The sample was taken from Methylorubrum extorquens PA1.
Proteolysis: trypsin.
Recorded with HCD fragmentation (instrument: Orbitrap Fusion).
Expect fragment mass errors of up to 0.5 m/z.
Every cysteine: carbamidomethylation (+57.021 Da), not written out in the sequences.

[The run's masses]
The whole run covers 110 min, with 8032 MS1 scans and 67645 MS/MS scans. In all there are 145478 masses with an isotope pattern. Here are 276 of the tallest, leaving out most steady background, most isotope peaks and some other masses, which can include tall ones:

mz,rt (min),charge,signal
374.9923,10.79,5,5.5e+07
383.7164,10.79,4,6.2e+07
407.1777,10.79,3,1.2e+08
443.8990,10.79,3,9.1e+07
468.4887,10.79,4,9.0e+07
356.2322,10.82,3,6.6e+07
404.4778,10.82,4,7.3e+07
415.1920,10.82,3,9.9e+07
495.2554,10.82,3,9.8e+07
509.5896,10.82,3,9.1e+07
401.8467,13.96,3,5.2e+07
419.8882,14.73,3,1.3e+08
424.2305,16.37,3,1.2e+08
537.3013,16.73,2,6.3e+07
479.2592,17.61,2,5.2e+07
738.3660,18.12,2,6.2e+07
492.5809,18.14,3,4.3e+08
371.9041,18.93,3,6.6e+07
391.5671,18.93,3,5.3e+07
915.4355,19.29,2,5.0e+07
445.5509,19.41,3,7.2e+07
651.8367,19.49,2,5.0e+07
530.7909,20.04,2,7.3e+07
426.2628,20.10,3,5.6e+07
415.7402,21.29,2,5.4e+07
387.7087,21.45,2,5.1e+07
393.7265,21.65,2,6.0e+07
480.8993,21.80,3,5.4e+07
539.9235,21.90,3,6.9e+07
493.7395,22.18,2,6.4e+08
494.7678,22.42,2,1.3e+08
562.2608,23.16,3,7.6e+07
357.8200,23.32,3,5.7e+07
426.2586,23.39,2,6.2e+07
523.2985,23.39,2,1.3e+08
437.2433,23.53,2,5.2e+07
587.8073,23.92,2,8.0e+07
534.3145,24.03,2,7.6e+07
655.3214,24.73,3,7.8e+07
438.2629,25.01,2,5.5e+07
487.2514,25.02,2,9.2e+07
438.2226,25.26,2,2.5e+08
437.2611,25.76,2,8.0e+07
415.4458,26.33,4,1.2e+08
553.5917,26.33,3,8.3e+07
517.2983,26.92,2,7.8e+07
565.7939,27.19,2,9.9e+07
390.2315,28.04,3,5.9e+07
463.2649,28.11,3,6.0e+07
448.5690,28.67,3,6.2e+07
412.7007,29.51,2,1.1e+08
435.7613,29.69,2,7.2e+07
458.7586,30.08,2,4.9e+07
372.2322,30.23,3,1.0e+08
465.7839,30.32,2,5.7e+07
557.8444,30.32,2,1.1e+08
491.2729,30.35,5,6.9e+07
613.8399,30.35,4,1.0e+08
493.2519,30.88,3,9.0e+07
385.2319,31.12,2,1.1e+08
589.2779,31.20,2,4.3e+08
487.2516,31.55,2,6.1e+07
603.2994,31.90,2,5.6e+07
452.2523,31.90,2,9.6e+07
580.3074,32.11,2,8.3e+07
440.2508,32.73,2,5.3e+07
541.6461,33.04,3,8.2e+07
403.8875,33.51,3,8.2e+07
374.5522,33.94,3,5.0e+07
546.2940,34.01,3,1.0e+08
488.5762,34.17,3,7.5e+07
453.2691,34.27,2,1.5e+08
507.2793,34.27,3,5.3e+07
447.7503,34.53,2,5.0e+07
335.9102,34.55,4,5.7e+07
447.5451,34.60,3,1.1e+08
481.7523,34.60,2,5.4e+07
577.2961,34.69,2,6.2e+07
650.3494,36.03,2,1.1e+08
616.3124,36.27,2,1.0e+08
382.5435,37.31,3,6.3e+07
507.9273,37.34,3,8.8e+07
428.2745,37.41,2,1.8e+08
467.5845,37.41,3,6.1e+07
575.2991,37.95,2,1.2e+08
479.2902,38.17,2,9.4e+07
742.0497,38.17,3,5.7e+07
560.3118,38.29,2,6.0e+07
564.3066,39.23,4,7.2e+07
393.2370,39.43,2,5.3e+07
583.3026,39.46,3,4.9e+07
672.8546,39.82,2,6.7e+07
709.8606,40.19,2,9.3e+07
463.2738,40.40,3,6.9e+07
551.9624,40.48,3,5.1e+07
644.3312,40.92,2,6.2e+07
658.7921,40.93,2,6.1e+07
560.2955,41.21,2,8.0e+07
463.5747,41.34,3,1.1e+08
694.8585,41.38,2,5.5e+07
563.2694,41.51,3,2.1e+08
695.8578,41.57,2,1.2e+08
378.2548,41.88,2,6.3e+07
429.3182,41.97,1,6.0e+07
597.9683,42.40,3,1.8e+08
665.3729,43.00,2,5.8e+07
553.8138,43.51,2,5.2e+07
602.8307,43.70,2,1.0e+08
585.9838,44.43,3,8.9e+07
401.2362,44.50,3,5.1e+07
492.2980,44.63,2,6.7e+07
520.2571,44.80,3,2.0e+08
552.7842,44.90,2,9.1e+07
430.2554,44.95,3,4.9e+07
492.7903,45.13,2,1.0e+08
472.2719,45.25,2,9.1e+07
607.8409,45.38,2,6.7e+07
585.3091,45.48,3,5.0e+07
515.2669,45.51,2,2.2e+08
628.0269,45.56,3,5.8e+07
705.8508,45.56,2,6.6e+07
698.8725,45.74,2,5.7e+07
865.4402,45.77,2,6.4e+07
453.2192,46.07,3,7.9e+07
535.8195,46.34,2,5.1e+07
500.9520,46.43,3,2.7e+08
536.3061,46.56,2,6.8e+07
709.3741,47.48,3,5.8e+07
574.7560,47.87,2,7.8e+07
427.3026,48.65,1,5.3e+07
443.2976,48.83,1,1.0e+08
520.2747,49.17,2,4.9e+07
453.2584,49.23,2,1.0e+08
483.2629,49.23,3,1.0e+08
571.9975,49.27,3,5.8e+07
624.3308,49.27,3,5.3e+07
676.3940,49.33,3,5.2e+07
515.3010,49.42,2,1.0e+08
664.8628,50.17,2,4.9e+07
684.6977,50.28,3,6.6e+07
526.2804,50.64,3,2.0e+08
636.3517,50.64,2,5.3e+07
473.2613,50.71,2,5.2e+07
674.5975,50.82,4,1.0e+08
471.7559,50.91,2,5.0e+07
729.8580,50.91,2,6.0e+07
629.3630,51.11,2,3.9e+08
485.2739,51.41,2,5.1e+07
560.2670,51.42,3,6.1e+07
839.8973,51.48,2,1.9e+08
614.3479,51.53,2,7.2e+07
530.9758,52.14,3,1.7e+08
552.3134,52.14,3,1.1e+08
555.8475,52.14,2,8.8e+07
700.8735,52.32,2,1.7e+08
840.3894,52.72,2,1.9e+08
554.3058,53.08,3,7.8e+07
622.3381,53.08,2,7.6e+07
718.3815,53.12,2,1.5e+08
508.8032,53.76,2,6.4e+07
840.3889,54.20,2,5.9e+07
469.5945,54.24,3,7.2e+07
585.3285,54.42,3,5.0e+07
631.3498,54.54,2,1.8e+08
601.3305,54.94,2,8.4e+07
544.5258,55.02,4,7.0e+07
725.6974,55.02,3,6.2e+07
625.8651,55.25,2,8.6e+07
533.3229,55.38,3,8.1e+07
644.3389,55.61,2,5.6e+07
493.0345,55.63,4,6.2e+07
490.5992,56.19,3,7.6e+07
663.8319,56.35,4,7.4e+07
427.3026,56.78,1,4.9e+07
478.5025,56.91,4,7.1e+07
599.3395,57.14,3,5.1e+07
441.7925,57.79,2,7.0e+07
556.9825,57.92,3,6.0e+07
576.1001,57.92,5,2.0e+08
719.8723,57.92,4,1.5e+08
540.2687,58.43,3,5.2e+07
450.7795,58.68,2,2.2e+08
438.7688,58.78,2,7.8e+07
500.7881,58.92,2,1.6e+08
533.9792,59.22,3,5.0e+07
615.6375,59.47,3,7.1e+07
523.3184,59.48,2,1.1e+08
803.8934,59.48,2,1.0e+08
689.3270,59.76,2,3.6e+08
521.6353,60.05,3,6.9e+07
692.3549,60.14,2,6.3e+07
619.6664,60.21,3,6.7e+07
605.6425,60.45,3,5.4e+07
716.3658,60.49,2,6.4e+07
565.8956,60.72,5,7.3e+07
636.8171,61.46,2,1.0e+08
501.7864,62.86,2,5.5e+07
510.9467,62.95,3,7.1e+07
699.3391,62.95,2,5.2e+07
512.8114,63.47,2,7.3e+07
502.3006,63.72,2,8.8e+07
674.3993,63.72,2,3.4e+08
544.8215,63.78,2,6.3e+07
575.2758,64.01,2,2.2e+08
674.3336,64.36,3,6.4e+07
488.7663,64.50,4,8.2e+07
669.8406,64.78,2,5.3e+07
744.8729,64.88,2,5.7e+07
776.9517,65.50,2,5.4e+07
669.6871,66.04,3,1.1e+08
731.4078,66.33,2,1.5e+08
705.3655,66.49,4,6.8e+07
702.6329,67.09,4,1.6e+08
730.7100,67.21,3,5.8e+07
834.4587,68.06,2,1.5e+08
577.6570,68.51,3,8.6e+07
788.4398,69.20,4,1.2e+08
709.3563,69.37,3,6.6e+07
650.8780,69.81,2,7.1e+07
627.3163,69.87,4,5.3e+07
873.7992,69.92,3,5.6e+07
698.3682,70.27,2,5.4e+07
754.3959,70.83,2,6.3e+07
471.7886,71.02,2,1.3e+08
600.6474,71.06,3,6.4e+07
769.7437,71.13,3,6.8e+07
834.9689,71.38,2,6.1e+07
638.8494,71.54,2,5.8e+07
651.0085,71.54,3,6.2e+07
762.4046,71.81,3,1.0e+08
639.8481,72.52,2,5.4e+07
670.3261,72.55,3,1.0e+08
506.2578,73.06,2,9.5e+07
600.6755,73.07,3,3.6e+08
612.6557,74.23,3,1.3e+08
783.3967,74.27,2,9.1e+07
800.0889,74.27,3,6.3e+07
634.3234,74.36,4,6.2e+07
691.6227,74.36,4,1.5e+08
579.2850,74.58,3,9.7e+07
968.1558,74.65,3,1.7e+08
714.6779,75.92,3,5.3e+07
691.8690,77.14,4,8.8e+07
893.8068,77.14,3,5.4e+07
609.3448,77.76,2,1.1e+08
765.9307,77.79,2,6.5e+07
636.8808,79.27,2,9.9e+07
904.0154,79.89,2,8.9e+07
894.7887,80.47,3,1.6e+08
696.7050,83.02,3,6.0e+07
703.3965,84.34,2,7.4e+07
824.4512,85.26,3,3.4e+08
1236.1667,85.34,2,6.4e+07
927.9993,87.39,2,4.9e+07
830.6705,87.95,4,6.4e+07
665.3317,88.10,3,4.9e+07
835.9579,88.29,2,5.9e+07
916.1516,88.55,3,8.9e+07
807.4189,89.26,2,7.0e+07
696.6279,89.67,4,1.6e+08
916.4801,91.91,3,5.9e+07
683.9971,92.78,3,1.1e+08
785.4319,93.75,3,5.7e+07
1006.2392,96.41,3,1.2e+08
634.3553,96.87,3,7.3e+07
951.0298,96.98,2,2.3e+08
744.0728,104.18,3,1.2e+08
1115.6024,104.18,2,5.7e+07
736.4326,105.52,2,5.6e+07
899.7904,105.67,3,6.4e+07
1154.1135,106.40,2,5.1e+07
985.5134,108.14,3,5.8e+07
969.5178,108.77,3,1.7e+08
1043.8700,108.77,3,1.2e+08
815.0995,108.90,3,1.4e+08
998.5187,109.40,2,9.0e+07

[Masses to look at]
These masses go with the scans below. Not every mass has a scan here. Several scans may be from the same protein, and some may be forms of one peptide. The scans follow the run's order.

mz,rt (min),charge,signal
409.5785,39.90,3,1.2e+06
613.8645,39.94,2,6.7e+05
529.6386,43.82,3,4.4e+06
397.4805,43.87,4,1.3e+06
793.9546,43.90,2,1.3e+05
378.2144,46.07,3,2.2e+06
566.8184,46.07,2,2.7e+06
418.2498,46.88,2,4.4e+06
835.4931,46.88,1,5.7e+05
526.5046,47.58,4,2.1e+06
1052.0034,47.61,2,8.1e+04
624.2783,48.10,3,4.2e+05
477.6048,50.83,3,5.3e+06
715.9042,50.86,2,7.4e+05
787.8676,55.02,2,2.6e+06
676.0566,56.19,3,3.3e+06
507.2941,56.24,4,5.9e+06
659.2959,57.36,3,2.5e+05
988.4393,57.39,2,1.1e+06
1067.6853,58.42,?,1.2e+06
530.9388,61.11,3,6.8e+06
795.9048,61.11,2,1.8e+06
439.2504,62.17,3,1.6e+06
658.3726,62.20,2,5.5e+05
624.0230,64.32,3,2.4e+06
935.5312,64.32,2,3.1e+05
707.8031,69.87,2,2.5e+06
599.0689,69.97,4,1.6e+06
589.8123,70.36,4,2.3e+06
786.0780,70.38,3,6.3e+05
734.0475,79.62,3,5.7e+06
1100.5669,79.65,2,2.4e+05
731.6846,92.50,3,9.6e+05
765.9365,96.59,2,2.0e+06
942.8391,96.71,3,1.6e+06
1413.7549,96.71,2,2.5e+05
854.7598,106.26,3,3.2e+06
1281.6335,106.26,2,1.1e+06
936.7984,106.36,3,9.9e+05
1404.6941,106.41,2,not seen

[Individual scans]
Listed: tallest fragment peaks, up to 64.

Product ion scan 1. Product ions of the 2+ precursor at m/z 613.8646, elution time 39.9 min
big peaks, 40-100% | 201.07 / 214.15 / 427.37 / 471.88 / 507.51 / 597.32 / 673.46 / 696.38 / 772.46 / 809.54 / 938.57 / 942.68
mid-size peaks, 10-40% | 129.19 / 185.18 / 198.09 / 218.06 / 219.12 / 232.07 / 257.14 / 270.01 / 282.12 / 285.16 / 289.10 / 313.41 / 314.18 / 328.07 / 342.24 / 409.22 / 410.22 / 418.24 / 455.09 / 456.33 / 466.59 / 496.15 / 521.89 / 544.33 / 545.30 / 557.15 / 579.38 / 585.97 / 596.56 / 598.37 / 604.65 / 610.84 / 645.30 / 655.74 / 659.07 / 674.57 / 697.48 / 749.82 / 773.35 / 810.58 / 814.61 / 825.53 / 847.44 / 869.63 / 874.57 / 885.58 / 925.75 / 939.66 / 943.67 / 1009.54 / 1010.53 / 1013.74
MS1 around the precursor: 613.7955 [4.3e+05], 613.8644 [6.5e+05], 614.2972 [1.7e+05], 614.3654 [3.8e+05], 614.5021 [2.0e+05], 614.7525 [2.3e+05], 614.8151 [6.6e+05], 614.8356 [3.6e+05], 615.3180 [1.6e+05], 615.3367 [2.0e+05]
Peak identities: {"y4": 544.33, "y5 +E": 673.46, "y6 +V": 772.46, "y7 +L": 885.58, "y8 +G": 942.68, "y8^2": 471.88, "y9 +A": 1013.74, "y9^2": 507.51, "y10^2 +V": 557.15, "b3 +GGV": 214.15, "b4 +A": 285.16, "b5 +G": 342.24, "y1-H2O": 129.19, "a4": 257.14, "a5": 314.18, "y5 13C": 674.57, "y6 13C": 773.35, "y8 13C": 943.67}
Peptide call: GGVAGLVELQRK
Confidence in the match: very strong, 99%
Competing matches: n/a
Source protein: Ribonuclease PH (rph, A9VZR7, Methylorubrum extorquens)

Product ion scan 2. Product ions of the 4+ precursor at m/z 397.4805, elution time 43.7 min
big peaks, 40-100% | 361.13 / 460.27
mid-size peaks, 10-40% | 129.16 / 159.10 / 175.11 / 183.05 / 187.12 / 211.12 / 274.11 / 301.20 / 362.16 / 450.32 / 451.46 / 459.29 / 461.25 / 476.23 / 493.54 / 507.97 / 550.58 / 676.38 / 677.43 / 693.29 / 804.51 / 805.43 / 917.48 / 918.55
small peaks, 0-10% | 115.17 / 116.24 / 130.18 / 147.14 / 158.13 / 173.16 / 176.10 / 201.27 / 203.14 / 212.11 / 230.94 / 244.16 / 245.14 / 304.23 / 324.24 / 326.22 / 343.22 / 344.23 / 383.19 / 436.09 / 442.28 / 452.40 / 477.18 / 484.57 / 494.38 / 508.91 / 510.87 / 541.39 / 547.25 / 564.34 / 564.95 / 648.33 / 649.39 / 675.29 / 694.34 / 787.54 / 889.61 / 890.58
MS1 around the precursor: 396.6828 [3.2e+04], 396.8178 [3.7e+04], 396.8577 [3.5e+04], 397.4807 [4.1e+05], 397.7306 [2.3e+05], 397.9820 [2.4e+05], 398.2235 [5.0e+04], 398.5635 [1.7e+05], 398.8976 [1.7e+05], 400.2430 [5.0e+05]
Peak identities: {"y1 +R": 175.11, "y2 +V": 274.11, "y4 +VS": 460.27, "b2 +RF": 304.23, "b4 +GD": 476.23, "b5 +A": 547.25, "b6 +E": 676.38, "b7 +K": 804.51, "b8^3 +P": 301.20, "b9^2 +L": 507.97, "b10^2 +L": 564.34, "y1-NH3": 158.13, "a1": 129.16, "y3 or b3": 361.13, "y4 13C": 461.25, "b4 13C": 477.18, "b6 13C": 677.43, "b7 13C": 805.43}
Peptide call: RFGDAEKPLLVSVR
Confidence in the match: very strong, 99%
Competing matches: n/a
Source protein: Pyruvate, phosphate dikinase (ppdK, A0A1P8QT29, Methylorubrum extorquens)

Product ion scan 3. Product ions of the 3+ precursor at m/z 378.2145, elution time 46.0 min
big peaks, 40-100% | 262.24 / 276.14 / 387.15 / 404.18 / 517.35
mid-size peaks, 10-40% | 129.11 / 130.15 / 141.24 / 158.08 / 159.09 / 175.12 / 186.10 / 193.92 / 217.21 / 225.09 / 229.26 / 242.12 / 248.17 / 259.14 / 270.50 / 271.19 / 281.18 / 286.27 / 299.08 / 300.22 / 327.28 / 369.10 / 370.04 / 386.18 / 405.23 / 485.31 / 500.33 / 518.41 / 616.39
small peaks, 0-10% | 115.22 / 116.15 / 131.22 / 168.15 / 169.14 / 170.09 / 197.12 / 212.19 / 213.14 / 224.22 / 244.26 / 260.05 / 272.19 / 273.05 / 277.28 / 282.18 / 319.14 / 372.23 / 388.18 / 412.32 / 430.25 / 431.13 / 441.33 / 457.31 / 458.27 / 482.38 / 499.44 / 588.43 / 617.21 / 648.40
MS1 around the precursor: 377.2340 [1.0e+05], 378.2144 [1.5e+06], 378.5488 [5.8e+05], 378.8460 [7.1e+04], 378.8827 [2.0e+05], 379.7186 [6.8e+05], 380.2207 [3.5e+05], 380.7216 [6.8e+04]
Peak identities: {"y1 +R": 175.12, "y2 +T": 276.14, "y3 +Q": 404.18, "y4 +L": 517.35, "y5 +M": 648.40, "b2 +GK": 186.10, "b4 +LW": 485.31, "b5 +M": 616.39, "y3-H2O": 386.18, "y3-NH3": 387.15, "b2-H2O": 168.15, "b3-H2O": 281.18, "a3": 271.19, "a2 or y1-NH3": 158.08, "y4^2 or y2-NH3": 259.14, "Imm-W": 159.09, "y3-NH3 13C": 388.18, "y3 13C": 405.23, "y4 13C": 518.41, "b5 13C": 617.21}
Peptide call: GKLWMLQTR
Confidence in the match: very strong, 99%
Competing matches: n/a
Source protein: Pyruvate, phosphate dikinase (ppdK, A0A1P8QT29, Methylorubrum extorquens)

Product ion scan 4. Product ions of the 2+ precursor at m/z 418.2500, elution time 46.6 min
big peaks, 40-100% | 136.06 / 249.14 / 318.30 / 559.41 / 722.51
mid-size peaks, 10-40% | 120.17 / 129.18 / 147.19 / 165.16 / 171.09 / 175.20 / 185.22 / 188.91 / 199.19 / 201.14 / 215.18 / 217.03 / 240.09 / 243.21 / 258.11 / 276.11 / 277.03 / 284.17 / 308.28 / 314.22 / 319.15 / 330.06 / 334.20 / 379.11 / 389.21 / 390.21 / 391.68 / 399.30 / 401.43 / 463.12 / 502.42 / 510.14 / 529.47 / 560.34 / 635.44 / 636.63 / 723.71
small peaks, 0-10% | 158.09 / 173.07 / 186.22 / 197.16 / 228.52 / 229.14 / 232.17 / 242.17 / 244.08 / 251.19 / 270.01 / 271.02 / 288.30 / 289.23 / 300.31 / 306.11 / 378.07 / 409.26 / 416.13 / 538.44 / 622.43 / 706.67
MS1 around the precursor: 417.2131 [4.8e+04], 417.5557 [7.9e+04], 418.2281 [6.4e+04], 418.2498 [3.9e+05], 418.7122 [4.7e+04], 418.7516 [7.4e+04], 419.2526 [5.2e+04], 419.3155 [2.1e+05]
Peak identities: {"y1 +K": 147.19, "y2 +E": 276.11, "y3 +L": 389.21, "y4 +I": 502.42, "y5 +G": 559.41, "y6 +Y": 722.51, "b3 +IYG": 334.20, "y1-H2O": 129.18, "a2": 249.14, "a3": 306.11, "precursor-H2O^2": 409.26, "Imm-Y": 136.06, "y3 13C": 390.21, "y6 13C": 723.71}
Peptide call: IYGILEK
Confidence in the match: very strong, 99%
Competing matches: n/a
Source protein: Pyruvate, phosphate dikinase (ppdK, A0A1P8QT29, Methylorubrum extorquens)

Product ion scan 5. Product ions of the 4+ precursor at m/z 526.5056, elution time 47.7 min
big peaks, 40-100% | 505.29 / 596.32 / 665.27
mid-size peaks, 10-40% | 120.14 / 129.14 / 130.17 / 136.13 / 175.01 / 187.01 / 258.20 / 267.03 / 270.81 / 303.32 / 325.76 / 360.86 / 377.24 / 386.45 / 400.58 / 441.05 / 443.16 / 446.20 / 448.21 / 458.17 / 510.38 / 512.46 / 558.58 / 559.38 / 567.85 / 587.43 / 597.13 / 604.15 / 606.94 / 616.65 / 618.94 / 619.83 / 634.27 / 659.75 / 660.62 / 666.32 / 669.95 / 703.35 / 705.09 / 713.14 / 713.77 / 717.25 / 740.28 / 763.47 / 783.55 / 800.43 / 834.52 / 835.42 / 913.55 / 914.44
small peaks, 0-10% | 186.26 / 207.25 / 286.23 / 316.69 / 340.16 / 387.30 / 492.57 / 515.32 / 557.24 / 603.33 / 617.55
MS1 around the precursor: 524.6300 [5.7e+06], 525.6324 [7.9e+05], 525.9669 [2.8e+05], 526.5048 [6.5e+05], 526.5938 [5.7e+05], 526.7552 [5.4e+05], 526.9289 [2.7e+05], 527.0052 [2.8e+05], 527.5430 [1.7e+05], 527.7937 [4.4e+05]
Peak identities: {"y1 +R": 175.01, "y3 +AM": 377.24, "y4 +A": 448.21, "y6 +GE": 634.27, "y7 +E": 763.47, "y8 +A": 834.52, "y10^2 +GK": 510.38, "y11^2 +D": 567.85, "y12^2 +G": 596.32, "y13^2 +F": 669.95, "b4": 515.32, "b4^2": 258.20, "Imm-F": 120.14, "Imm-Y": 136.13}
Peptide call: TKWVYSFGDGKAEGEAAMR
Confidence in the match: very strong, 99%
Competing matches: n/a
Source protein: Pyruvate, phosphate dikinase (ppdK, A0A1P8QT29, Methylorubrum extorquens)

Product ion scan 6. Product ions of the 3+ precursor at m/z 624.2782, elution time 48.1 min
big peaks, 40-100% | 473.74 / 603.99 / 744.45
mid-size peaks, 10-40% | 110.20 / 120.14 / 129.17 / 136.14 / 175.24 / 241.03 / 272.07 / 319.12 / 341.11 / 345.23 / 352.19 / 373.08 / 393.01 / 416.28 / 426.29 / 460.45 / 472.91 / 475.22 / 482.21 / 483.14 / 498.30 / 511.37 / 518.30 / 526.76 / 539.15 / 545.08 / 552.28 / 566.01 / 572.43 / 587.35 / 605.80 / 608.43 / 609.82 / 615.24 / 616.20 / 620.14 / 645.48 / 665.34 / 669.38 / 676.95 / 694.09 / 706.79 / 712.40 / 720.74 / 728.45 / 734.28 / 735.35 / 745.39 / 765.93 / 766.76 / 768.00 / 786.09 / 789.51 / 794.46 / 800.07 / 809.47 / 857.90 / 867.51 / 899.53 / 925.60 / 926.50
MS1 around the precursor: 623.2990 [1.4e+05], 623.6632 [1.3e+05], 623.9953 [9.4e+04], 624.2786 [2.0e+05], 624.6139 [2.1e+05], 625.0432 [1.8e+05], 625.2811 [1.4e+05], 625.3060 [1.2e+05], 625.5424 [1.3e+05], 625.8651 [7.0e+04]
Peak identities: {"y1 +R": 175.24, "y4 +TIE": 518.30, "y5 +F": 665.34, "y6 +E": 794.46, "y7 +M": 925.60, "y12^2": 786.09, "y13^2 +Y": 867.51, "b4": 572.43, "b6^2 +MQ": 416.28, "b7^2 +D": 473.74, "b9^2 +ME": 603.99, "Imm-H": 110.20, "Imm-F": 120.14, "Imm-Y": 136.14, "y7 13C": 926.50}
Peptide call: HYRDMQDMEFTIER
Confidence in the match: very strong, 99%
Competing matches: n/a
Source protein: Pyruvate, phosphate dikinase (ppdK, A0A1P8QT29, Methylorubrum extorquens)

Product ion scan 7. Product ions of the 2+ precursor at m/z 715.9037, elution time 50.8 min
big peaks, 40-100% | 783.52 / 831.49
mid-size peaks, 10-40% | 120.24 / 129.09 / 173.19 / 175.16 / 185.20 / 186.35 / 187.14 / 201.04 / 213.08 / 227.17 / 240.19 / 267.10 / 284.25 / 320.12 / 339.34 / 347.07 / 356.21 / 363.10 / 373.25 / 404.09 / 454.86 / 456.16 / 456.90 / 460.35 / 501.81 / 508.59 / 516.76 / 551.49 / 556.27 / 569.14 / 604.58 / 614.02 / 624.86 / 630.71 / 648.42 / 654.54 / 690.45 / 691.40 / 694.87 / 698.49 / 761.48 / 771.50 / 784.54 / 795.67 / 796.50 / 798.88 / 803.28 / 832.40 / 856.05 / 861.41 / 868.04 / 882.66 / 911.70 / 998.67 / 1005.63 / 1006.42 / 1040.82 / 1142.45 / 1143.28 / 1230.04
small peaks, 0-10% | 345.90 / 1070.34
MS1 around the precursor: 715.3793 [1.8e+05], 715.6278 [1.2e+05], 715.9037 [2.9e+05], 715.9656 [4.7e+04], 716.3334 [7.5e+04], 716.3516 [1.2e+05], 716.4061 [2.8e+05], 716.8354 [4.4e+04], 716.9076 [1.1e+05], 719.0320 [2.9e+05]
Compared with scan 2, this peptide measures about 156.10 Da lighter. Shared peaks include that scan's y1 and y4. Shifted by that mass: scan 2's b4 to 320.12 (b3 here), b7 to 648.42 (b6 here).
Peak identities: {"y1 +R": 175.16, "y4 +VSV": 460.35, "y7 +PLL": 783.52, "y8 +K": 911.70, "y9 +E": 1040.82, "y11^2 +DA": 614.02, "b3 +FGD": 320.12, "b6 +AEK": 648.42, "a4": 363.10, "b4-H2O or b7^2": 373.25, "y7 13C": 784.54}
Peptide call: FGDAEKPLLVSVR
Confidence in the match: very strong, 99%
Competing matches: n/a
Source protein: Pyruvate, phosphate dikinase (ppdK, A0A1P8QT29, Methylorubrum extorquens)

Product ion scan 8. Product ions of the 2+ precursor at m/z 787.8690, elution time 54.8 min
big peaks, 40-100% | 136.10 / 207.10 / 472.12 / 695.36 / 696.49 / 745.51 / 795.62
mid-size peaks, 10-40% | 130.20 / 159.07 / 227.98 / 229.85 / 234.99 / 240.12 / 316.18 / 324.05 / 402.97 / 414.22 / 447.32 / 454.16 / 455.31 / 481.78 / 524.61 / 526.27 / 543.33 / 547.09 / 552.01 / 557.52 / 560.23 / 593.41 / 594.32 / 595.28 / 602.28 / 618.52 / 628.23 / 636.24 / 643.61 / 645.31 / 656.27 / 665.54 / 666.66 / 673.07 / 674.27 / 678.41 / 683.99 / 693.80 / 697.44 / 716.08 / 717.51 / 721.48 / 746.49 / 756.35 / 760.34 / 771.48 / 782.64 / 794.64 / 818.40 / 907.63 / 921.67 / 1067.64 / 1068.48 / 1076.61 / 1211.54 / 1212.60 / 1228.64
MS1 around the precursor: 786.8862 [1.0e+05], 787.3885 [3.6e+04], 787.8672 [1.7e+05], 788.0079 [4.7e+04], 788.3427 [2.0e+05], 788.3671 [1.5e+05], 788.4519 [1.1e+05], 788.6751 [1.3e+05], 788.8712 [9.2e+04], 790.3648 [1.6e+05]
Peak identities: {"y4": 447.32, "y5 +F": 594.32, "y6 +T": 695.36, "y7 +V": 794.64, "y8 +L": 907.63, "y9 +C": 1067.64, "y11 +GS": 1211.54, "b2 +YA": 234.99, "y6-NH3": 678.41, "a2": 207.10}
Peptide call: YAEGSCLVTFGNTR
Confidence in the match: very strong, 99%
Competing matches: n/a
Source protein: Ribonuclease PH (rph, A9VZR7, Methylorubrum extorquens)

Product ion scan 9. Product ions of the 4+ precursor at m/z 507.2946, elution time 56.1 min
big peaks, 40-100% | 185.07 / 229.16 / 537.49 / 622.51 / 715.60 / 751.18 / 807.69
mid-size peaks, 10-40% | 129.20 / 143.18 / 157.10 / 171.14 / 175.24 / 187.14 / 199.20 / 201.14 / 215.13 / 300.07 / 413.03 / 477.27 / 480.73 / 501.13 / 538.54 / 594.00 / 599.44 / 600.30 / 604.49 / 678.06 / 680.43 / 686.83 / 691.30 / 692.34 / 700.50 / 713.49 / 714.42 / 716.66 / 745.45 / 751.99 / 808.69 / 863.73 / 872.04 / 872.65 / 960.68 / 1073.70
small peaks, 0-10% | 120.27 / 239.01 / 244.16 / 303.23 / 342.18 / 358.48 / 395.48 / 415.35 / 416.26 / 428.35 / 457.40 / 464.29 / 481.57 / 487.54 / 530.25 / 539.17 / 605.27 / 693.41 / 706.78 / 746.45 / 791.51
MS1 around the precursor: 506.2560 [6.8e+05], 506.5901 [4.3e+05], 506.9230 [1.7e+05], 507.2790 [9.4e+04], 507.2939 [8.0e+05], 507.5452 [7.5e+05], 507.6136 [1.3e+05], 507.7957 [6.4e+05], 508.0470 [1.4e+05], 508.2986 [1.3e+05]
Peak identities: {"y1 +R": 175.24, "y2 +K": 303.23, "y3 +I": 416.26, "y4 +A": 487.54, "y4^2": 244.16, "y6 +EE": 745.45, "y8 +SK": 960.68, "y8^2": 480.73, "y9 +I": 1073.70, "y9^2": 537.49, "y10^2 +L": 594.00, "y11^2 +G": 622.51, "y11^3": 415.35, "y12^2 +E": 686.83, "y13^2 +G": 715.60, "y14^2 +A": 751.18, "y14^3": 501.13, "y15^2 +L": 807.69, "y16^2 +E": 872.04, "b2 +IA": 185.07, "b4 +VE": 413.03, "a2 or y1-H2O": 157.10, "b10^2 or y13^3": 477.27, "y6 13C": 746.45}
Peptide call: IAVELAGEGLISKEEAIKR
Confidence in the match: very strong, 99%
Competing matches: n/a
Source protein: Pyruvate, phosphate dikinase (ppdK, A0A1P8QT29, Methylorubrum extorquens)

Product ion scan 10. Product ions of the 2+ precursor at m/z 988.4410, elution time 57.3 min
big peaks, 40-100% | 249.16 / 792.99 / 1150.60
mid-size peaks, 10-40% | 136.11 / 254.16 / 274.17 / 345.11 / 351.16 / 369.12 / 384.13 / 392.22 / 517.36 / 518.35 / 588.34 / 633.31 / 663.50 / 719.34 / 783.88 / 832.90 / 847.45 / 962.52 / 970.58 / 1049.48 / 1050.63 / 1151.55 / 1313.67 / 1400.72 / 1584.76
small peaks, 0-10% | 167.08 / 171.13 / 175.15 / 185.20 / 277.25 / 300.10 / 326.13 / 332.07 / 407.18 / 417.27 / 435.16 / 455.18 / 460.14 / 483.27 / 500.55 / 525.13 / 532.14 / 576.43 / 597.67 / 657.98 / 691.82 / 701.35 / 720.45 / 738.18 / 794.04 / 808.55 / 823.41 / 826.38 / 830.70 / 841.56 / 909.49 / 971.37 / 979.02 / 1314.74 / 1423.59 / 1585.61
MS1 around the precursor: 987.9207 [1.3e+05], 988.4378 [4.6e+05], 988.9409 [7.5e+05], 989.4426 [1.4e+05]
Peak identities: {"y1 +R": 175.15, "y2 +V": 274.17, "y5 +GDA": 517.36, "y6 +A": 588.34, "y7 +M": 719.34, "y8 +Q": 847.45, "y9 +D": 962.52, "y10 +S": 1049.48, "y11 +T": 1150.60, "y12 +Y": 1313.67, "y13 +S": 1400.72, "y15 +P[+15.9949]A": 1584.76, "y15^2": 792.99, "b2 +LY": 277.25, "b3 +D": 392.22, "b5 +P[+15.9949]A": 576.43, "b6 +S": 663.50, "b7 +Y": 826.38, "y7-H2O": 701.35, "y13-H2O^2": 691.82, "y15-H2O^2": 783.88, "y16-H2O^2": 841.56, "b7-H2O": 808.55, "b8-H2O": 909.49, "a2": 249.16, "Imm-Y": 136.11, "y7 13C": 720.45, "y10 13C": 1050.63, "y11 13C": 1151.55, "y12 13C": 1314.74, "y15 13C": 1585.61}
Peptide call: LYDP[+15.9949]ASYTSDQMAGDAVR
Confidence in the match: very strong, 99%
Competing matches: n/a
Source protein: a variant or close relative of Alpha/beta hydrolase (BK022_10695, A0A1S1P105, Methylorubrum extorquens)

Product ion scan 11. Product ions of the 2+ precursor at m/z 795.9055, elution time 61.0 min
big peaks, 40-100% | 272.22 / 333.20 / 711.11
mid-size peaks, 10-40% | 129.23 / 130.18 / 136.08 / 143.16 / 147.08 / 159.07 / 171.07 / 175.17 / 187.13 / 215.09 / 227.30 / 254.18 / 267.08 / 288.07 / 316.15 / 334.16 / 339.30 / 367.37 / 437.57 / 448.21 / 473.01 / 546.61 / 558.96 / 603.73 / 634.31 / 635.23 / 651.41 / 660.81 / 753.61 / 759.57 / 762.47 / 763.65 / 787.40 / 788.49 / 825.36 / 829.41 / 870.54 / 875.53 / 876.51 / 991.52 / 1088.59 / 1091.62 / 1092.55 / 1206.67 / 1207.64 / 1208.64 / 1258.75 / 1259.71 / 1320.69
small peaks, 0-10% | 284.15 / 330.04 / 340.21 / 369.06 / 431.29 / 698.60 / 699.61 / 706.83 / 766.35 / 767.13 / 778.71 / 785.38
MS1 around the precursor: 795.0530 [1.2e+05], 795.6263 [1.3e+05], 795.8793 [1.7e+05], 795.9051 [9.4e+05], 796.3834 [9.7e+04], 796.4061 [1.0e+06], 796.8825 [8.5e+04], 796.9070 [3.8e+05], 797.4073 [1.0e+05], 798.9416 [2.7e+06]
Peak identities: {"y1 +K": 147.08, "y2 +W": 333.20, "y3 +D": 448.21, "y5 +AD": 634.31, "y6 +K": 762.47, "y7 +L": 875.53, "y9 +TD": 1091.62, "y9^2": 546.61, "y10 +D": 1206.67, "y12^2 +TL": 711.11, "b2 +GL": 171.07, "b3 +T": 272.22, "b8": 829.41, "b12": 1258.75, "y1-H2O": 129.23, "y1-NH3": 130.18, "b3-H2O": 254.18, "b4-H2O": 367.37, "a2": 143.16, "Imm-W": 159.07, "y7 13C": 876.51, "y9 13C": 1092.55}
Peptide call: GLTLDTDLKADDWK
Confidence in the match: very strong, 99%
Competing matches: n/a
Source protein: Pyruvate, phosphate dikinase (ppdK, A0A1P8QT29, Methylorubrum extorquens)

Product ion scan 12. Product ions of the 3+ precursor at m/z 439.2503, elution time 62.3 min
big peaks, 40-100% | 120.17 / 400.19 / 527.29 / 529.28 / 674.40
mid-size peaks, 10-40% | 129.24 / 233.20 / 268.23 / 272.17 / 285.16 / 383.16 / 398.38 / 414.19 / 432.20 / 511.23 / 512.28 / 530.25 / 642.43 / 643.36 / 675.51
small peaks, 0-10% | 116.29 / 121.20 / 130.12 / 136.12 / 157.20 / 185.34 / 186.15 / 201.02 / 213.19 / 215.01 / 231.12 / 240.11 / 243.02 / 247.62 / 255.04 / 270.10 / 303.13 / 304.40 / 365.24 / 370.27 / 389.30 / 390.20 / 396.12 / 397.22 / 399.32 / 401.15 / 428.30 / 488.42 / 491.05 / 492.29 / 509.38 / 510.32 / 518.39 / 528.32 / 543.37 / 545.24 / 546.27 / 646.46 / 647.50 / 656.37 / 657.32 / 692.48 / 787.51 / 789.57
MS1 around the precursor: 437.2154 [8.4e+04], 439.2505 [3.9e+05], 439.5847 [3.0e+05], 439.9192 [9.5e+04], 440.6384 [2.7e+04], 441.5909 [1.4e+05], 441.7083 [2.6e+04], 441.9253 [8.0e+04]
Peak identities: {"y2 +RP": 272.17, "y3 +Q": 400.19, "y4 +E": 529.28, "y5 +L": 642.43, "y6 +F": 789.57, "b3 +KGV": 285.16, "b4 +L": 398.38, "b5 +E": 527.29, "b6 +F": 674.40, "b7 +L": 787.51, "y4-H2O": 511.23, "b3-NH3": 268.23, "b6-H2O": 656.37, "a4": 370.27, "Imm-F": 120.17, "y3 13C": 401.15, "b5 13C": 528.32, "y4 13C": 530.25, "y5 13C": 643.36, "b6 13C": 675.51}
Peptide call: KGVLEFLEQRP
Confidence in the match: very strong, 99%
Competing matches: n/a
Source protein: Alpha/beta hydrolase (BK022_10695, A0A1S1P105, Methylorubrum extorquens)

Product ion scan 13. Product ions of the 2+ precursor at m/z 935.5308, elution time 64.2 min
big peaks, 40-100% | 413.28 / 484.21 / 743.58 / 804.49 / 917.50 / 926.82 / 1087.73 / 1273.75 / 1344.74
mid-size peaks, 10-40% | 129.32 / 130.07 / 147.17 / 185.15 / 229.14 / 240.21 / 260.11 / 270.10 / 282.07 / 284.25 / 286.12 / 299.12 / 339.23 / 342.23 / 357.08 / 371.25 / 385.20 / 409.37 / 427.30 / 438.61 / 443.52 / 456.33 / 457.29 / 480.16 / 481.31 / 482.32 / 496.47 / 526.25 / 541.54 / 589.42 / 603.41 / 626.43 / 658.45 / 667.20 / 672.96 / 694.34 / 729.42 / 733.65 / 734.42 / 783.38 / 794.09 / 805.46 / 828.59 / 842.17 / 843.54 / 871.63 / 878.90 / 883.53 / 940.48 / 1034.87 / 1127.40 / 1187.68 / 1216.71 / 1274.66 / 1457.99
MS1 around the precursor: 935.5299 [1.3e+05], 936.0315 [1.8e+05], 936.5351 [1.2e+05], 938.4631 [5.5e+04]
Relative to scan 9, the neutral mass is about 156.10 Da lighter. The peaks in common include scan 9's b2 and b4. Shifted by that mass: scan 9's y2 to 147.17 (y1 here), y3 to 260.11 (y2 here), y6 to 589.42 (y5 here), y8 to 804.49 (y7 here), y9 to 917.50 (y8 here).
Peak identities: {"y1 +K": 147.17, "y2 +I": 260.11, "y5 +EEA": 589.42, "y7 +SK": 804.49, "y8 +I": 917.50, "y10 +GL": 1087.73, "y11 +E": 1216.71, "y12 +G": 1273.75, "y13 +A": 1344.74, "y13^2": 672.96, "y14 +L": 1457.99, "y14^2": 729.42, "y15^2 +E": 794.09, "y16^2 +V": 843.54, "b2 +IA": 185.15, "b3 +V": 284.25, "b4 +E": 413.28, "b5 +L": 526.25, "b8 +AGE": 783.38, "a4": 385.20, "a7": 626.43, "precursor-H2O^2": 926.82, "y7 13C": 805.46, "y12 13C": 1274.66}
Peptide call: IAVELAGEGLISKEEAIK
Confidence in the match: very strong, 99%
Competing matches: n/a
Source protein: Pyruvate, phosphate dikinase (ppdK, A0A1P8QT29, Methylorubrum extorquens)

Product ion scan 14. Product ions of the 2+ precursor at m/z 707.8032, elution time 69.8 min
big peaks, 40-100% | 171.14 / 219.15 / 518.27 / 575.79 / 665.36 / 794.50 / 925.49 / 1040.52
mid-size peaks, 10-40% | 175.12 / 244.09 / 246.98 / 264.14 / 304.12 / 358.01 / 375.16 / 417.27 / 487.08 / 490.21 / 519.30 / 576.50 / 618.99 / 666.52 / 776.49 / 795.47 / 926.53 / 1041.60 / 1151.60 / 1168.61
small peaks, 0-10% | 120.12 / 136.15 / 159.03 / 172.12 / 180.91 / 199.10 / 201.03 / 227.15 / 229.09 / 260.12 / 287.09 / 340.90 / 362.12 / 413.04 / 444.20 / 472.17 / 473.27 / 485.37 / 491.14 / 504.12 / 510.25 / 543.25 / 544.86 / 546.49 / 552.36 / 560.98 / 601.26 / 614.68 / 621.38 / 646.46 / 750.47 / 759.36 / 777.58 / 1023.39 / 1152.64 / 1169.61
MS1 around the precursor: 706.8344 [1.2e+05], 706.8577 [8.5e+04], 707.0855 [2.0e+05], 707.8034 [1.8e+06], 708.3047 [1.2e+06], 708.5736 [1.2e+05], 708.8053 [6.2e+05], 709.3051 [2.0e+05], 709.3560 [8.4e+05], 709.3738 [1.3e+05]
Against scan 6, the neutral mass is about 456.22 Da lighter. Recurring here: that scan's y1, y4, y5, y6 and y7.
Peak identities: {"y1 +R": 175.12, "y2 +E": 304.12, "y3 +I": 417.27, "y4 +T": 518.27, "y5 +F": 665.36, "y6 +E": 794.50, "y7 +M": 925.49, "y8 +D": 1040.52, "y9 +Q": 1168.61, "b2 +DM": 246.98, "b3 +Q": 375.16, "b4 +D": 490.21, "y2-NH3": 287.09, "y6-H2O": 776.49, "y8-NH3": 1023.39, "y9-NH3": 1151.60, "y9-H2O^2": 575.79, "b2-H2O": 229.09, "b3-NH3": 358.01, "b4-H2O": 472.17, "b4-NH3": 473.27, "a2": 219.15, "Imm-F": 120.12, "b4 13C": 491.14, "y4 13C": 519.30, "y5 13C": 666.52, "y6-H2O 13C": 777.58, "y6 13C": 795.47, "y7 13C": 926.53, "y8 13C": 1041.60, "y9-NH3 13C": 1152.64, "y9 13C": 1169.61}
Peptide call: DMQDMEFTIER
Confidence in the match: very strong, 99%
Competing matches: n/a
Source protein: Pyruvate, phosphate dikinase (ppdK, A0A1P8QT29, Methylorubrum extorquens)

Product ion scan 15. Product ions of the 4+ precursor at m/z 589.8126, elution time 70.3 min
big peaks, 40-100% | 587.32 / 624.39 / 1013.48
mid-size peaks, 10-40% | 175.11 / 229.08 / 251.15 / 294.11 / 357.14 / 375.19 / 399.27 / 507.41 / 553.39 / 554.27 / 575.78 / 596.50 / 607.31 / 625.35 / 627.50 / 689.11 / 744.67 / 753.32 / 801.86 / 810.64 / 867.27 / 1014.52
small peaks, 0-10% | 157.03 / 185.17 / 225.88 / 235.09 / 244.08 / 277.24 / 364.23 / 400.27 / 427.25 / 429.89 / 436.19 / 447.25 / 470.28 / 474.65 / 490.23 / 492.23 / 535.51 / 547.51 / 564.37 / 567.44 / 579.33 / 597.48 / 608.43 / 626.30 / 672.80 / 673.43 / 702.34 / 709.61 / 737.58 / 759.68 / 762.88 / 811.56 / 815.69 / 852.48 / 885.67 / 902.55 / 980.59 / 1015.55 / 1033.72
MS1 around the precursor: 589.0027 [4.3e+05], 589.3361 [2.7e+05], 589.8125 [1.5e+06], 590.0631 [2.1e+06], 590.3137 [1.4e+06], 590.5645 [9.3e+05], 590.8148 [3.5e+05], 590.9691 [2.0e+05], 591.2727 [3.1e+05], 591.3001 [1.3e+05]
Peak identities: {"y1 +R": 175.11, "y3 +AE": 375.19, "y4 +D": 490.23, "y5 +P": 587.32, "y5^2": 294.11, "y6 +D": 702.34, "y9 +PTI": 1013.48, "y9^2": 507.41, "y10^2 +H": 575.78, "y12^2 +LL": 689.11, "y13^2 +Q": 753.32, "y14^2 +D": 810.64, "y15^2 +L": 867.27, "y16^2 +A": 902.55, "b3 +RIE": 399.27, "b5 +PG": 553.39, "b5^2": 277.24, "b6 +A": 624.39, "b7 +L": 737.58, "b8 +D": 852.48, "b9 +Q": 980.59, "b10^2 +L": 547.51, "b16^2": 885.67, "y3-H2O": 357.14, "b6-NH3": 607.31, "b5 13C": 554.27, "b6-NH3 13C": 608.43, "b6 13C": 625.35, "y9 13C": 1014.52}
Peptide call: RIEPGALDQLLHPTIDPDAER
Confidence in the match: very strong, 99%
Competing matches: n/a
Source protein: Pyruvate, phosphate dikinase (ppdK, A0A1P8QT29, Methylorubrum extorquens)

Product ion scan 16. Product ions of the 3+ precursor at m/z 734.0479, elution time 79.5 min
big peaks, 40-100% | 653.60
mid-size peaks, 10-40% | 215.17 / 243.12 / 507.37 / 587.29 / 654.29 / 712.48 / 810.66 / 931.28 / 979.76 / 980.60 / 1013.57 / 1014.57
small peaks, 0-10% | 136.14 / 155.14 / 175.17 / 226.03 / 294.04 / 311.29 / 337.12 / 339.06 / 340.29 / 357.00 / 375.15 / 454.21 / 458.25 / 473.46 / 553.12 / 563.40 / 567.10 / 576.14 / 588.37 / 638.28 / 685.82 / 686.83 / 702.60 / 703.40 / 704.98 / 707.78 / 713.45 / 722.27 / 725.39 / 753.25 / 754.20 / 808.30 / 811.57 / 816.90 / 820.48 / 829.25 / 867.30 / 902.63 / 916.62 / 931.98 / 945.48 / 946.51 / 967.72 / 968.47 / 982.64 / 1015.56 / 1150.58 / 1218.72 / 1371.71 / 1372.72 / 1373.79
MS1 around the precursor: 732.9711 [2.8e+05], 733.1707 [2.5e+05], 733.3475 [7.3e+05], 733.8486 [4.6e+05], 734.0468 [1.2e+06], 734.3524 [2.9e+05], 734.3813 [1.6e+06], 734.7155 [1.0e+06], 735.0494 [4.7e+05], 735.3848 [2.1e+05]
Against scan 15, this peptide measures about 156.10 Da lighter. Recurring here: that scan's y1, y3, y5, y9^2, y14^2 and y16^2. Moved by the same mass: that scan's b3 to 243.12 (b2 here).
Peak identities: {"y1 +R": 175.17, "y3 +AE": 375.15, "y5 +PD": 587.29, "y8 +TID": 916.62, "y9^2 +P": 507.37, "y10 +H": 1150.58, "y14^2": 810.66, "y16^2 +AL": 902.63, "y17^2 +G": 931.28, "y18^2 +P": 979.76, "y18^3": 653.60, "b2 +IE": 243.12, "b6-H2O": 563.40, "a2": 215.17, "y9 or b19^2": 1013.57, "y5 13C": 588.37}
Peptide call: IEPGALDQLLHPTIDPDAER
Confidence in the match: very strong, 99%
Competing matches: n/a
Source protein: Pyruvate, phosphate dikinase (ppdK, A0A1P8QT29, Methylorubrum extorquens)

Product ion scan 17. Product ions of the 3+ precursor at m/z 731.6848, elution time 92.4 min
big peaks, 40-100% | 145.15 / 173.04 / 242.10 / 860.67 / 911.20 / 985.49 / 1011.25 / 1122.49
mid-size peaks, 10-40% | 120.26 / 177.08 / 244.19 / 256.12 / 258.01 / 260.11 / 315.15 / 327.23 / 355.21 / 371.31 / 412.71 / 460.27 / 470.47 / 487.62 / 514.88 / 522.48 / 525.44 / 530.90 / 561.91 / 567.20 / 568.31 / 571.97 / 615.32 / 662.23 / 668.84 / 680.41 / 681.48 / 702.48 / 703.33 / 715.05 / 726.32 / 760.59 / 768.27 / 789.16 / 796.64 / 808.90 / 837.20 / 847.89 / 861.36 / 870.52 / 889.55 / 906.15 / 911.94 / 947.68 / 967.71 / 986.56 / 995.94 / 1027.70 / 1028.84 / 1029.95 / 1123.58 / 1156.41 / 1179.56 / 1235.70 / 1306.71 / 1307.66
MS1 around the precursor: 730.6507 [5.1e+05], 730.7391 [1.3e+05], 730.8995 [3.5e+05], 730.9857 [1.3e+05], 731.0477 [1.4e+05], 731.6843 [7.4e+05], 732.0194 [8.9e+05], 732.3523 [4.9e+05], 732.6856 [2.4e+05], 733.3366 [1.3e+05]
Peak identities: {"y6": 870.52, "y7 +D": 985.49, "y8 +H": 1122.49, "y8^2": 561.91, "y9 +L": 1235.70, "y9^3": 412.71, "y10 +A": 1306.71, "y11^2 +V": 703.33, "y12^2 +W": 796.64, "y14^2 +GA": 860.67, "y15^2 +T": 911.20, "y16^2 +I": 967.71, "y17^2 +S": 1011.25, "b2 +TA": 173.04, "b3 +S": 260.11, "b3-H2O": 242.10, "b4-H2O": 355.21, "a2": 145.15, "Imm-F": 120.26, "y7 13C": 986.56, "y8 13C": 1123.58, "y10 13C": 1307.66}
Peptide call: TASITGAWVALHDCFAWMR
Confidence in the match: very strong, 99%
Competing matches: n/a
Source protein: Ribonuclease PH (rph, A9VZR7, Methylorubrum extorquens)

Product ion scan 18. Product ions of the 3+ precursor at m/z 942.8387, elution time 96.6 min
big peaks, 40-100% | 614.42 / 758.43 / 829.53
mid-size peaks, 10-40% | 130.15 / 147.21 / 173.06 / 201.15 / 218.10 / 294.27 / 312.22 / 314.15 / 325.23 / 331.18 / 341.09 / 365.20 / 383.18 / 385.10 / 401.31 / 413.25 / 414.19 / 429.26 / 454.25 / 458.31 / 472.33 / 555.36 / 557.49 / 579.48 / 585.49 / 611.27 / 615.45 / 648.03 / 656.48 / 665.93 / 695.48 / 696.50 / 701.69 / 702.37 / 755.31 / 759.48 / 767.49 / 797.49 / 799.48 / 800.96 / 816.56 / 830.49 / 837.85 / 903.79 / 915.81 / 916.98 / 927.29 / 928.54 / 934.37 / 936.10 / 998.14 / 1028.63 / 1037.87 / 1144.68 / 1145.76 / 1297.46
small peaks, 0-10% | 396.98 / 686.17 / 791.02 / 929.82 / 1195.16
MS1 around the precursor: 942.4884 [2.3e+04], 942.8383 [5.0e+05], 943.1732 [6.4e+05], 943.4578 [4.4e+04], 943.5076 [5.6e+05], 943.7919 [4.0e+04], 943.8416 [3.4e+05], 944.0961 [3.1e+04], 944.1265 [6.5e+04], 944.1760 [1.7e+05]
Peak identities: {"y1 +K": 147.21, "y2 +A": 218.10, "y3 +L": 331.18, "y5 +PE": 557.49, "y6 +G": 614.42, "y8 +GS": 758.43, "y9 +A": 829.53, "y10 +V": 928.54, "y12 +DT": 1144.68, "b2 +AE": 201.15, "b3 +L": 314.15, "b4 +S": 401.31, "b5 +A": 472.33, "b6 +I": 585.49, "y1-NH3": 130.15, "b4-H2O": 383.18, "b5-H2O": 454.25, "b7-H2O": 696.50, "b8-H2O": 797.49, "a2": 173.06, "y6 13C": 615.45, "y8 13C": 759.48, "y9 13C": 830.49, "y12 13C": 1145.76}
Peptide call: AELSAIETPTLVSVGTLDTVAGSGPELAK
Confidence in the match: very strong, 99%
Competing matches: n/a
Source protein: Alpha/beta hydrolase (BK022_10695, A0A1S1P105, Methylorubrum extorquens)

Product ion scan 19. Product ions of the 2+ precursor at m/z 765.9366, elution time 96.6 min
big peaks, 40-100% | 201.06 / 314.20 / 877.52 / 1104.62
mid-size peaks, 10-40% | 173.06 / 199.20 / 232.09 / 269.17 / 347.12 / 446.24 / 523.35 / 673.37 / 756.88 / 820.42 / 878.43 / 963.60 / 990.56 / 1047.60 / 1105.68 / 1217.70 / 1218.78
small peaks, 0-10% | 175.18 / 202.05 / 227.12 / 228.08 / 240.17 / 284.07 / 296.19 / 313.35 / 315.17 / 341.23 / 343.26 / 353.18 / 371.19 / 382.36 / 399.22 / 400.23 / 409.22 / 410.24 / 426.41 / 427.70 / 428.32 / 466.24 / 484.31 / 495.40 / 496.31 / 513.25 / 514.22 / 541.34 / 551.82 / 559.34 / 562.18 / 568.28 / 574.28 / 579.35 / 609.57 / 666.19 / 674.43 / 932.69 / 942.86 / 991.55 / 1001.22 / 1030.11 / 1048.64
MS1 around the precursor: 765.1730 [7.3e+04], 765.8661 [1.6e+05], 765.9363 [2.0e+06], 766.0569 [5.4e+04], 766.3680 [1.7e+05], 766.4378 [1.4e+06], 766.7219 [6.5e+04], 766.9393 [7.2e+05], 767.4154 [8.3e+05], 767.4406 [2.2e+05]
Peak identities: {"y1 +R": 175.18, "y2 +G": 232.09, "y3 +D": 347.12, "y4 +V": 446.24, "y5 +L": 559.34, "y6 +N": 673.37, "y7 +F": 820.42, "y8 +G": 877.52, "y9 +L": 990.56, "y10 +G": 1047.60, "y11 +G": 1104.62, "y12 +I": 1217.70, "y12^2": 609.57, "b2 +SL": 201.06, "b3 +L": 314.20, "b5 +IG": 484.31, "y4-H2O": 428.32, "b3-H2O": 296.19, "b4-H2O": 409.22, "b4-NH3": 410.24, "b5-H2O": 466.24, "b6-H2O": 523.35, "a2": 173.06, "a4": 399.22, "a6": 513.25, "precursor-H2O^2": 756.88, "y8 13C": 878.43, "y9 13C": 991.55, "y10 13C": 1048.64, "y11 13C": 1105.68, "y12 13C": 1218.78}
Peptide call: SLLIGGLGFNLVDGR
Confidence in the match: very strong, 99%
Competing matches: n/a
Source protein: Alpha/beta hydrolase (BK022_10695, A0A1S1P105, Methylorubrum extorquens)

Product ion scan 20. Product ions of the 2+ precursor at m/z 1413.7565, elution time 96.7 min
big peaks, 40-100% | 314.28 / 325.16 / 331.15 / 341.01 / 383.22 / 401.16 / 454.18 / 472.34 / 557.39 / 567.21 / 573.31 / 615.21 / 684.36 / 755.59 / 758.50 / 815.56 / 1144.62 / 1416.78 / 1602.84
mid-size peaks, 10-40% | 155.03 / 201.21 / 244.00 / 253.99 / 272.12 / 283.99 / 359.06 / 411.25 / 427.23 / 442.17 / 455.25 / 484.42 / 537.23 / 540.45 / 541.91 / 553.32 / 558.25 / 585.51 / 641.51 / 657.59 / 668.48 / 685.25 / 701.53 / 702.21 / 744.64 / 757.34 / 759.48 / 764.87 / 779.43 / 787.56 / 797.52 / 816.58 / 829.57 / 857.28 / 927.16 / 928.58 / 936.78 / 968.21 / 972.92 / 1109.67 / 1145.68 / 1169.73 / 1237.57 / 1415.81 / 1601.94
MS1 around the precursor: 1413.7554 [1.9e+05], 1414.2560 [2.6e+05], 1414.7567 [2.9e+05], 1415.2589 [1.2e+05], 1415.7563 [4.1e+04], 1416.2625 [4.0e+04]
The same neutral mass as scan 18, in a different charge state and at about the same time. Recurring here: scan 18's b5, b6, y3, y5, y8, y9, y10 and y12.
Peak identities: {"y3 +LAK": 331.15, "y5 +PE": 557.39, "y7 +SG": 701.53, "y8 +G": 758.50, "y9 +A": 829.57, "y10 +V": 928.58, "y12 +DT": 1144.62, "y15 +GTL": 1415.81, "y17 +SV": 1601.94, "b2 +AE": 201.21, "b3 +L": 314.28, "b4 +S": 401.16, "b5 +A": 472.34, "b6 +I": 585.51, "b8 +ET": 815.56, "y5-NH3": 540.45, "b4-H2O": 383.22, "b8-H2O": 797.52, "b11-NH3": 1109.67, "a8": 787.56, "b8 13C": 816.58, "y12 13C": 1145.68}
Peptide call: AELSAIETPTLVSVGTLDTVAGSGPELAK
Confidence in the match: very strong, 99%
Competing matches: n/a
Source protein: Alpha/beta hydrolase (BK022_10695, A0A1S1P105, Methylorubrum extorquens)

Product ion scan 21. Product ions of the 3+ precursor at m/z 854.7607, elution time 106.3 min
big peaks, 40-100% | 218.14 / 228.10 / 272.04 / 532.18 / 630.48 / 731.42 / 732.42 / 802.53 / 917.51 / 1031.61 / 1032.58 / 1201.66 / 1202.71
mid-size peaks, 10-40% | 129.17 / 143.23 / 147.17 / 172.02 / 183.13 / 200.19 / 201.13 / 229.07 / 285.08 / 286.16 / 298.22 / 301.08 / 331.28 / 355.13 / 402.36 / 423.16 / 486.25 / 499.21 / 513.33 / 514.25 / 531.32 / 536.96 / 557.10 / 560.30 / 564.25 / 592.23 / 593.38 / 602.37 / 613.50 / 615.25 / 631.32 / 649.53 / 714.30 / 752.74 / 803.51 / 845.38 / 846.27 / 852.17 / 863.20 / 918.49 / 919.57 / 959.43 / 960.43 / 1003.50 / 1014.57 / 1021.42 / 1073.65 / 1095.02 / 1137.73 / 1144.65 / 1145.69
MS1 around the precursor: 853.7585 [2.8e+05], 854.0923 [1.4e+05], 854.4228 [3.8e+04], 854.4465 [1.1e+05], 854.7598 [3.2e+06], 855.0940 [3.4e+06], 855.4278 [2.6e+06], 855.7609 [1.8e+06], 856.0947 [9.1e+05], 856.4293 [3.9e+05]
Peak identities: {"y1 +K": 147.17, "y2 +A": 218.14, "y3 +L": 331.28, "y4 +A": 402.36, "y5 +E": 531.32, "y6 +V": 630.48, "y7 +T": 731.42, "y8 +A": 802.53, "y9 +D": 917.51, "y10 +N": 1031.61, "y11 +L": 1144.65, "y12 +G": 1201.66, "b10": 1021.42, "y1-H2O": 129.17, "y2-H2O": 200.19, "y5-H2O": 513.33, "y10-NH3": 1014.57, "b10-H2O": 1003.50, "y6 13C": 631.32, "y8 13C": 803.51, "y9 13C": 918.49, "y10 13C": 1032.58, "y11 13C": 1145.69}
Peptide call: ASMPGMMDTVLNLGLNDATVEALAK
Confidence in the match: very strong, 99%
Competing matches: n/a
Source protein: Pyruvate, phosphate dikinase (ppdK, A0A1P8QT29, Methylorubrum extorquens)

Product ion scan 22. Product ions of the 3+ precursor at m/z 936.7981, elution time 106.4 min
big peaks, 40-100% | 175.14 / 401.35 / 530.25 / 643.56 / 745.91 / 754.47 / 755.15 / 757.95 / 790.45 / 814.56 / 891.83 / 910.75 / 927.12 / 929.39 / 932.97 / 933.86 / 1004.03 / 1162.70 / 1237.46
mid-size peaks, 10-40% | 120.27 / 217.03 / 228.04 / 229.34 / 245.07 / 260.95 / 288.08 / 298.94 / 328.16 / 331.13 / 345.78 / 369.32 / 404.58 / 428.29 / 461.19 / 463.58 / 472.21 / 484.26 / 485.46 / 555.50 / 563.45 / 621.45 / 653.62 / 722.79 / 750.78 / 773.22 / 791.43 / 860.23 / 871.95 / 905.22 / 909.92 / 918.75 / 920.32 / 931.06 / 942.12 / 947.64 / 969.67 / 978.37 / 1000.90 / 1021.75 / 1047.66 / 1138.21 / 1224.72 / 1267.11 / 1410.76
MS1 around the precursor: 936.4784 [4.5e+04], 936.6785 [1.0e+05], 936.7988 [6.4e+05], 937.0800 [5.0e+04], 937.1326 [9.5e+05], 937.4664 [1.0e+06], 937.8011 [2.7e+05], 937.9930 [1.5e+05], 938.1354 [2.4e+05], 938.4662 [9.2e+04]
Peak identities: {"y1 +R": 175.14, "y2 +L": 288.08, "y3 +L": 401.35, "y4 +E": 530.25, "y5 +L": 643.56, "y6 +F": 790.45, "y7 +Q": 918.75, "y8 +E": 1047.66, "y9 +D": 1162.70, "y11 +FT": 1410.76, "y12^2 +P": 754.47, "b3 +GGI": 228.04, "b6 +VEV": 555.50, "b15^2": 773.22, "b19-H2O^2": 1000.90, "a5": 428.29, "precursor-H2O^3": 931.06, "Imm-F": 120.27, "y6 13C": 791.43}
Peptide call: GGIVEVQGTAEMEPFTDEQFLELLR
Confidence in the match: very strong, 99%
Competing matches: n/a
Source protein: Ribonuclease PH (rph, A9VZR7, Methylorubrum extorquens)

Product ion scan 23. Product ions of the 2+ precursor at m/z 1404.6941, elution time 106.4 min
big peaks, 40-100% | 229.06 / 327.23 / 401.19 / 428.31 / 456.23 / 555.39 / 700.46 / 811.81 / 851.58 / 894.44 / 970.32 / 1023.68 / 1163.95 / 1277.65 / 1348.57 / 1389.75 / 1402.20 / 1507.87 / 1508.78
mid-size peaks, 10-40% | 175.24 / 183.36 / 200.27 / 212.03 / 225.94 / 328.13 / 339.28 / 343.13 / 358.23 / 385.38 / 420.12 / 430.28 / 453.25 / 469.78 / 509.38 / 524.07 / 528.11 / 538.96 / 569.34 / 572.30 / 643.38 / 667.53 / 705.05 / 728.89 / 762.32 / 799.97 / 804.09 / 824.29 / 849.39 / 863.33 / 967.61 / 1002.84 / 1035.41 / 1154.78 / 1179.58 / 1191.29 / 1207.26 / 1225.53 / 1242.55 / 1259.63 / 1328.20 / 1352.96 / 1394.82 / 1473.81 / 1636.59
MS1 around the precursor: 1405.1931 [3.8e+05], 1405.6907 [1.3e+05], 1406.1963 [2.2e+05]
Same neutral mass as scan 22, at another charge and at about the same time. The peaks in common include scan 22's b6, y1, y3 and y5.
Peak identities: {"y1 +R": 175.24, "y3 +LL": 401.19, "y5 +LE": 643.38, "y12": 1507.87, "y13 +E": 1636.59, "y17^2": 1035.41, "b4": 327.23, "b5 +E": 456.23, "b6 +V": 555.39, "b10-H2O": 894.44, "b12-H2O": 1154.78, "a3": 200.27}
Peptide call: GGIVEVQGTAEMEPFTDEQFLELLR
Confidence in the match: strong, 90%
Competing matches: n/a
Source protein: Ribonuclease PH (rph, A9VZR7, Methylorubrum extorquens)

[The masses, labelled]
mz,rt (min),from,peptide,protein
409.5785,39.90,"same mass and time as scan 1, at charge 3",GGVAGLVELQRK,rph
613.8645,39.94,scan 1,GGVAGLVELQRK,rph
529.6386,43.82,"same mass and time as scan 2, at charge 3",RFGDAEKPLLVSVR,ppdK
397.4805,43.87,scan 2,RFGDAEKPLLVSVR,ppdK
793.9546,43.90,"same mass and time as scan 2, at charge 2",RFGDAEKPLLVSVR,ppdK
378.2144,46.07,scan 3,GKLWMLQTR,ppdK
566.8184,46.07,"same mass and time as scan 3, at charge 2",GKLWMLQTR,ppdK
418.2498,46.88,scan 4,IYGILEK,ppdK
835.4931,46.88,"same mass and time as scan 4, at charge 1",IYGILEK,ppdK
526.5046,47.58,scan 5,TKWVYSFGDGKAEGEAAMR,ppdK
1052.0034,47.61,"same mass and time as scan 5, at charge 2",TKWVYSFGDGKAEGEAAMR,ppdK
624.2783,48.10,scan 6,HYRDMQDMEFTIER,ppdK
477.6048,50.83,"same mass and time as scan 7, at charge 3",FGDAEKPLLVSVR,ppdK
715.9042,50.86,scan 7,FGDAEKPLLVSVR,ppdK
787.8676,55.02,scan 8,YAEGSCLVTFGNTR,rph
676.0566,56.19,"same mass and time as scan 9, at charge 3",IAVELAGEGLISKEEAIKR,ppdK
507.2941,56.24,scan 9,IAVELAGEGLISKEEAIKR,ppdK
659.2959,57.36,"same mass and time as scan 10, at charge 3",LYDP[+15.9949]ASYTSDQMAGDAVR,a variant or close relative of Alpha/beta hydrolase (A0A1S1P105)
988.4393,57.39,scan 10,LYDP[+15.9949]ASYTSDQMAGDAVR,a variant or close relative of Alpha/beta hydrolase (A0A1S1P105)
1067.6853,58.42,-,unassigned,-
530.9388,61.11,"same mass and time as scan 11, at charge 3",GLTLDTDLKADDWK,ppdK
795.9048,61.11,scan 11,GLTLDTDLKADDWK,ppdK
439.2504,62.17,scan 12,KGVLEFLEQRP,Alpha/beta hydrolase (A0A1S1P105)
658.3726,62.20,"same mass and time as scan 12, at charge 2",KGVLEFLEQRP,Alpha/beta hydrolase (A0A1S1P105)
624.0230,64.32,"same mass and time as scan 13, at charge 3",IAVELAGEGLISKEEAIK,ppdK
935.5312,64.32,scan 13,IAVELAGEGLISKEEAIK,ppdK
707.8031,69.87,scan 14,DMQDMEFTIER,ppdK
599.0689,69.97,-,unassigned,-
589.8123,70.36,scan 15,RIEPGALDQLLHPTIDPDAER,ppdK
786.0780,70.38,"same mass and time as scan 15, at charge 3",RIEPGALDQLLHPTIDPDAER,ppdK
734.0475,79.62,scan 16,IEPGALDQLLHPTIDPDAER,ppdK
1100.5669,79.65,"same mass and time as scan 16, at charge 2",IEPGALDQLLHPTIDPDAER,ppdK
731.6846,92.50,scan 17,TASITGAWVALHDCFAWMR,rph
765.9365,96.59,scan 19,SLLIGGLGFNLVDGR,Alpha/beta hydrolase (A0A1S1P105)
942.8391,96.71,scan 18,AELSAIETPTLVSVGTLDTVAGSGPELAK,Alpha/beta hydrolase (A0A1S1P105)
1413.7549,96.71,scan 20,AELSAIETPTLVSVGTLDTVAGSGPELAK,Alpha/beta hydrolase (A0A1S1P105)
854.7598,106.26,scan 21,ASMPGMMDTVLNLGLNDATVEALAK,ppdK
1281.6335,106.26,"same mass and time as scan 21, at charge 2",ASMPGMMDTVLNLGLNDATVEALAK,ppdK
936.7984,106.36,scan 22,GGIVEVQGTAEMEPFTDEQFLELLR,rph
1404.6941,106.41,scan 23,GGIVEVQGTAEMEPFTDEQFLELLR,rph

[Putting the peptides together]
- Scans 1, 8, 17, 22 and 23: 4 peptides of Ribonuclease PH (rph, A9VZR7, Methylorubrum extorquens). These scans cover residues 23-36, 127-145, 195-219 and 223-234 of its 237 residues.
- Scans 2, 3, 4, 5, 6, 7, 9, 11, 13, 14, 15, 16 and 21: 13 peptides of Pyruvate, phosphate dikinase (ppdK, A0A1P8QT29, Methylorubrum extorquens). These scans cover residues 2-20, 83-96, 101-125, 168-181, 323-352 and 364-402 of its 888 residues.
- Scans 10, 12, 18, 19 and 20: 4 peptides of Alpha/beta hydrolase (BK022_10695, A0A1S1P105, Methylorubrum extorquens) or of its close relatives.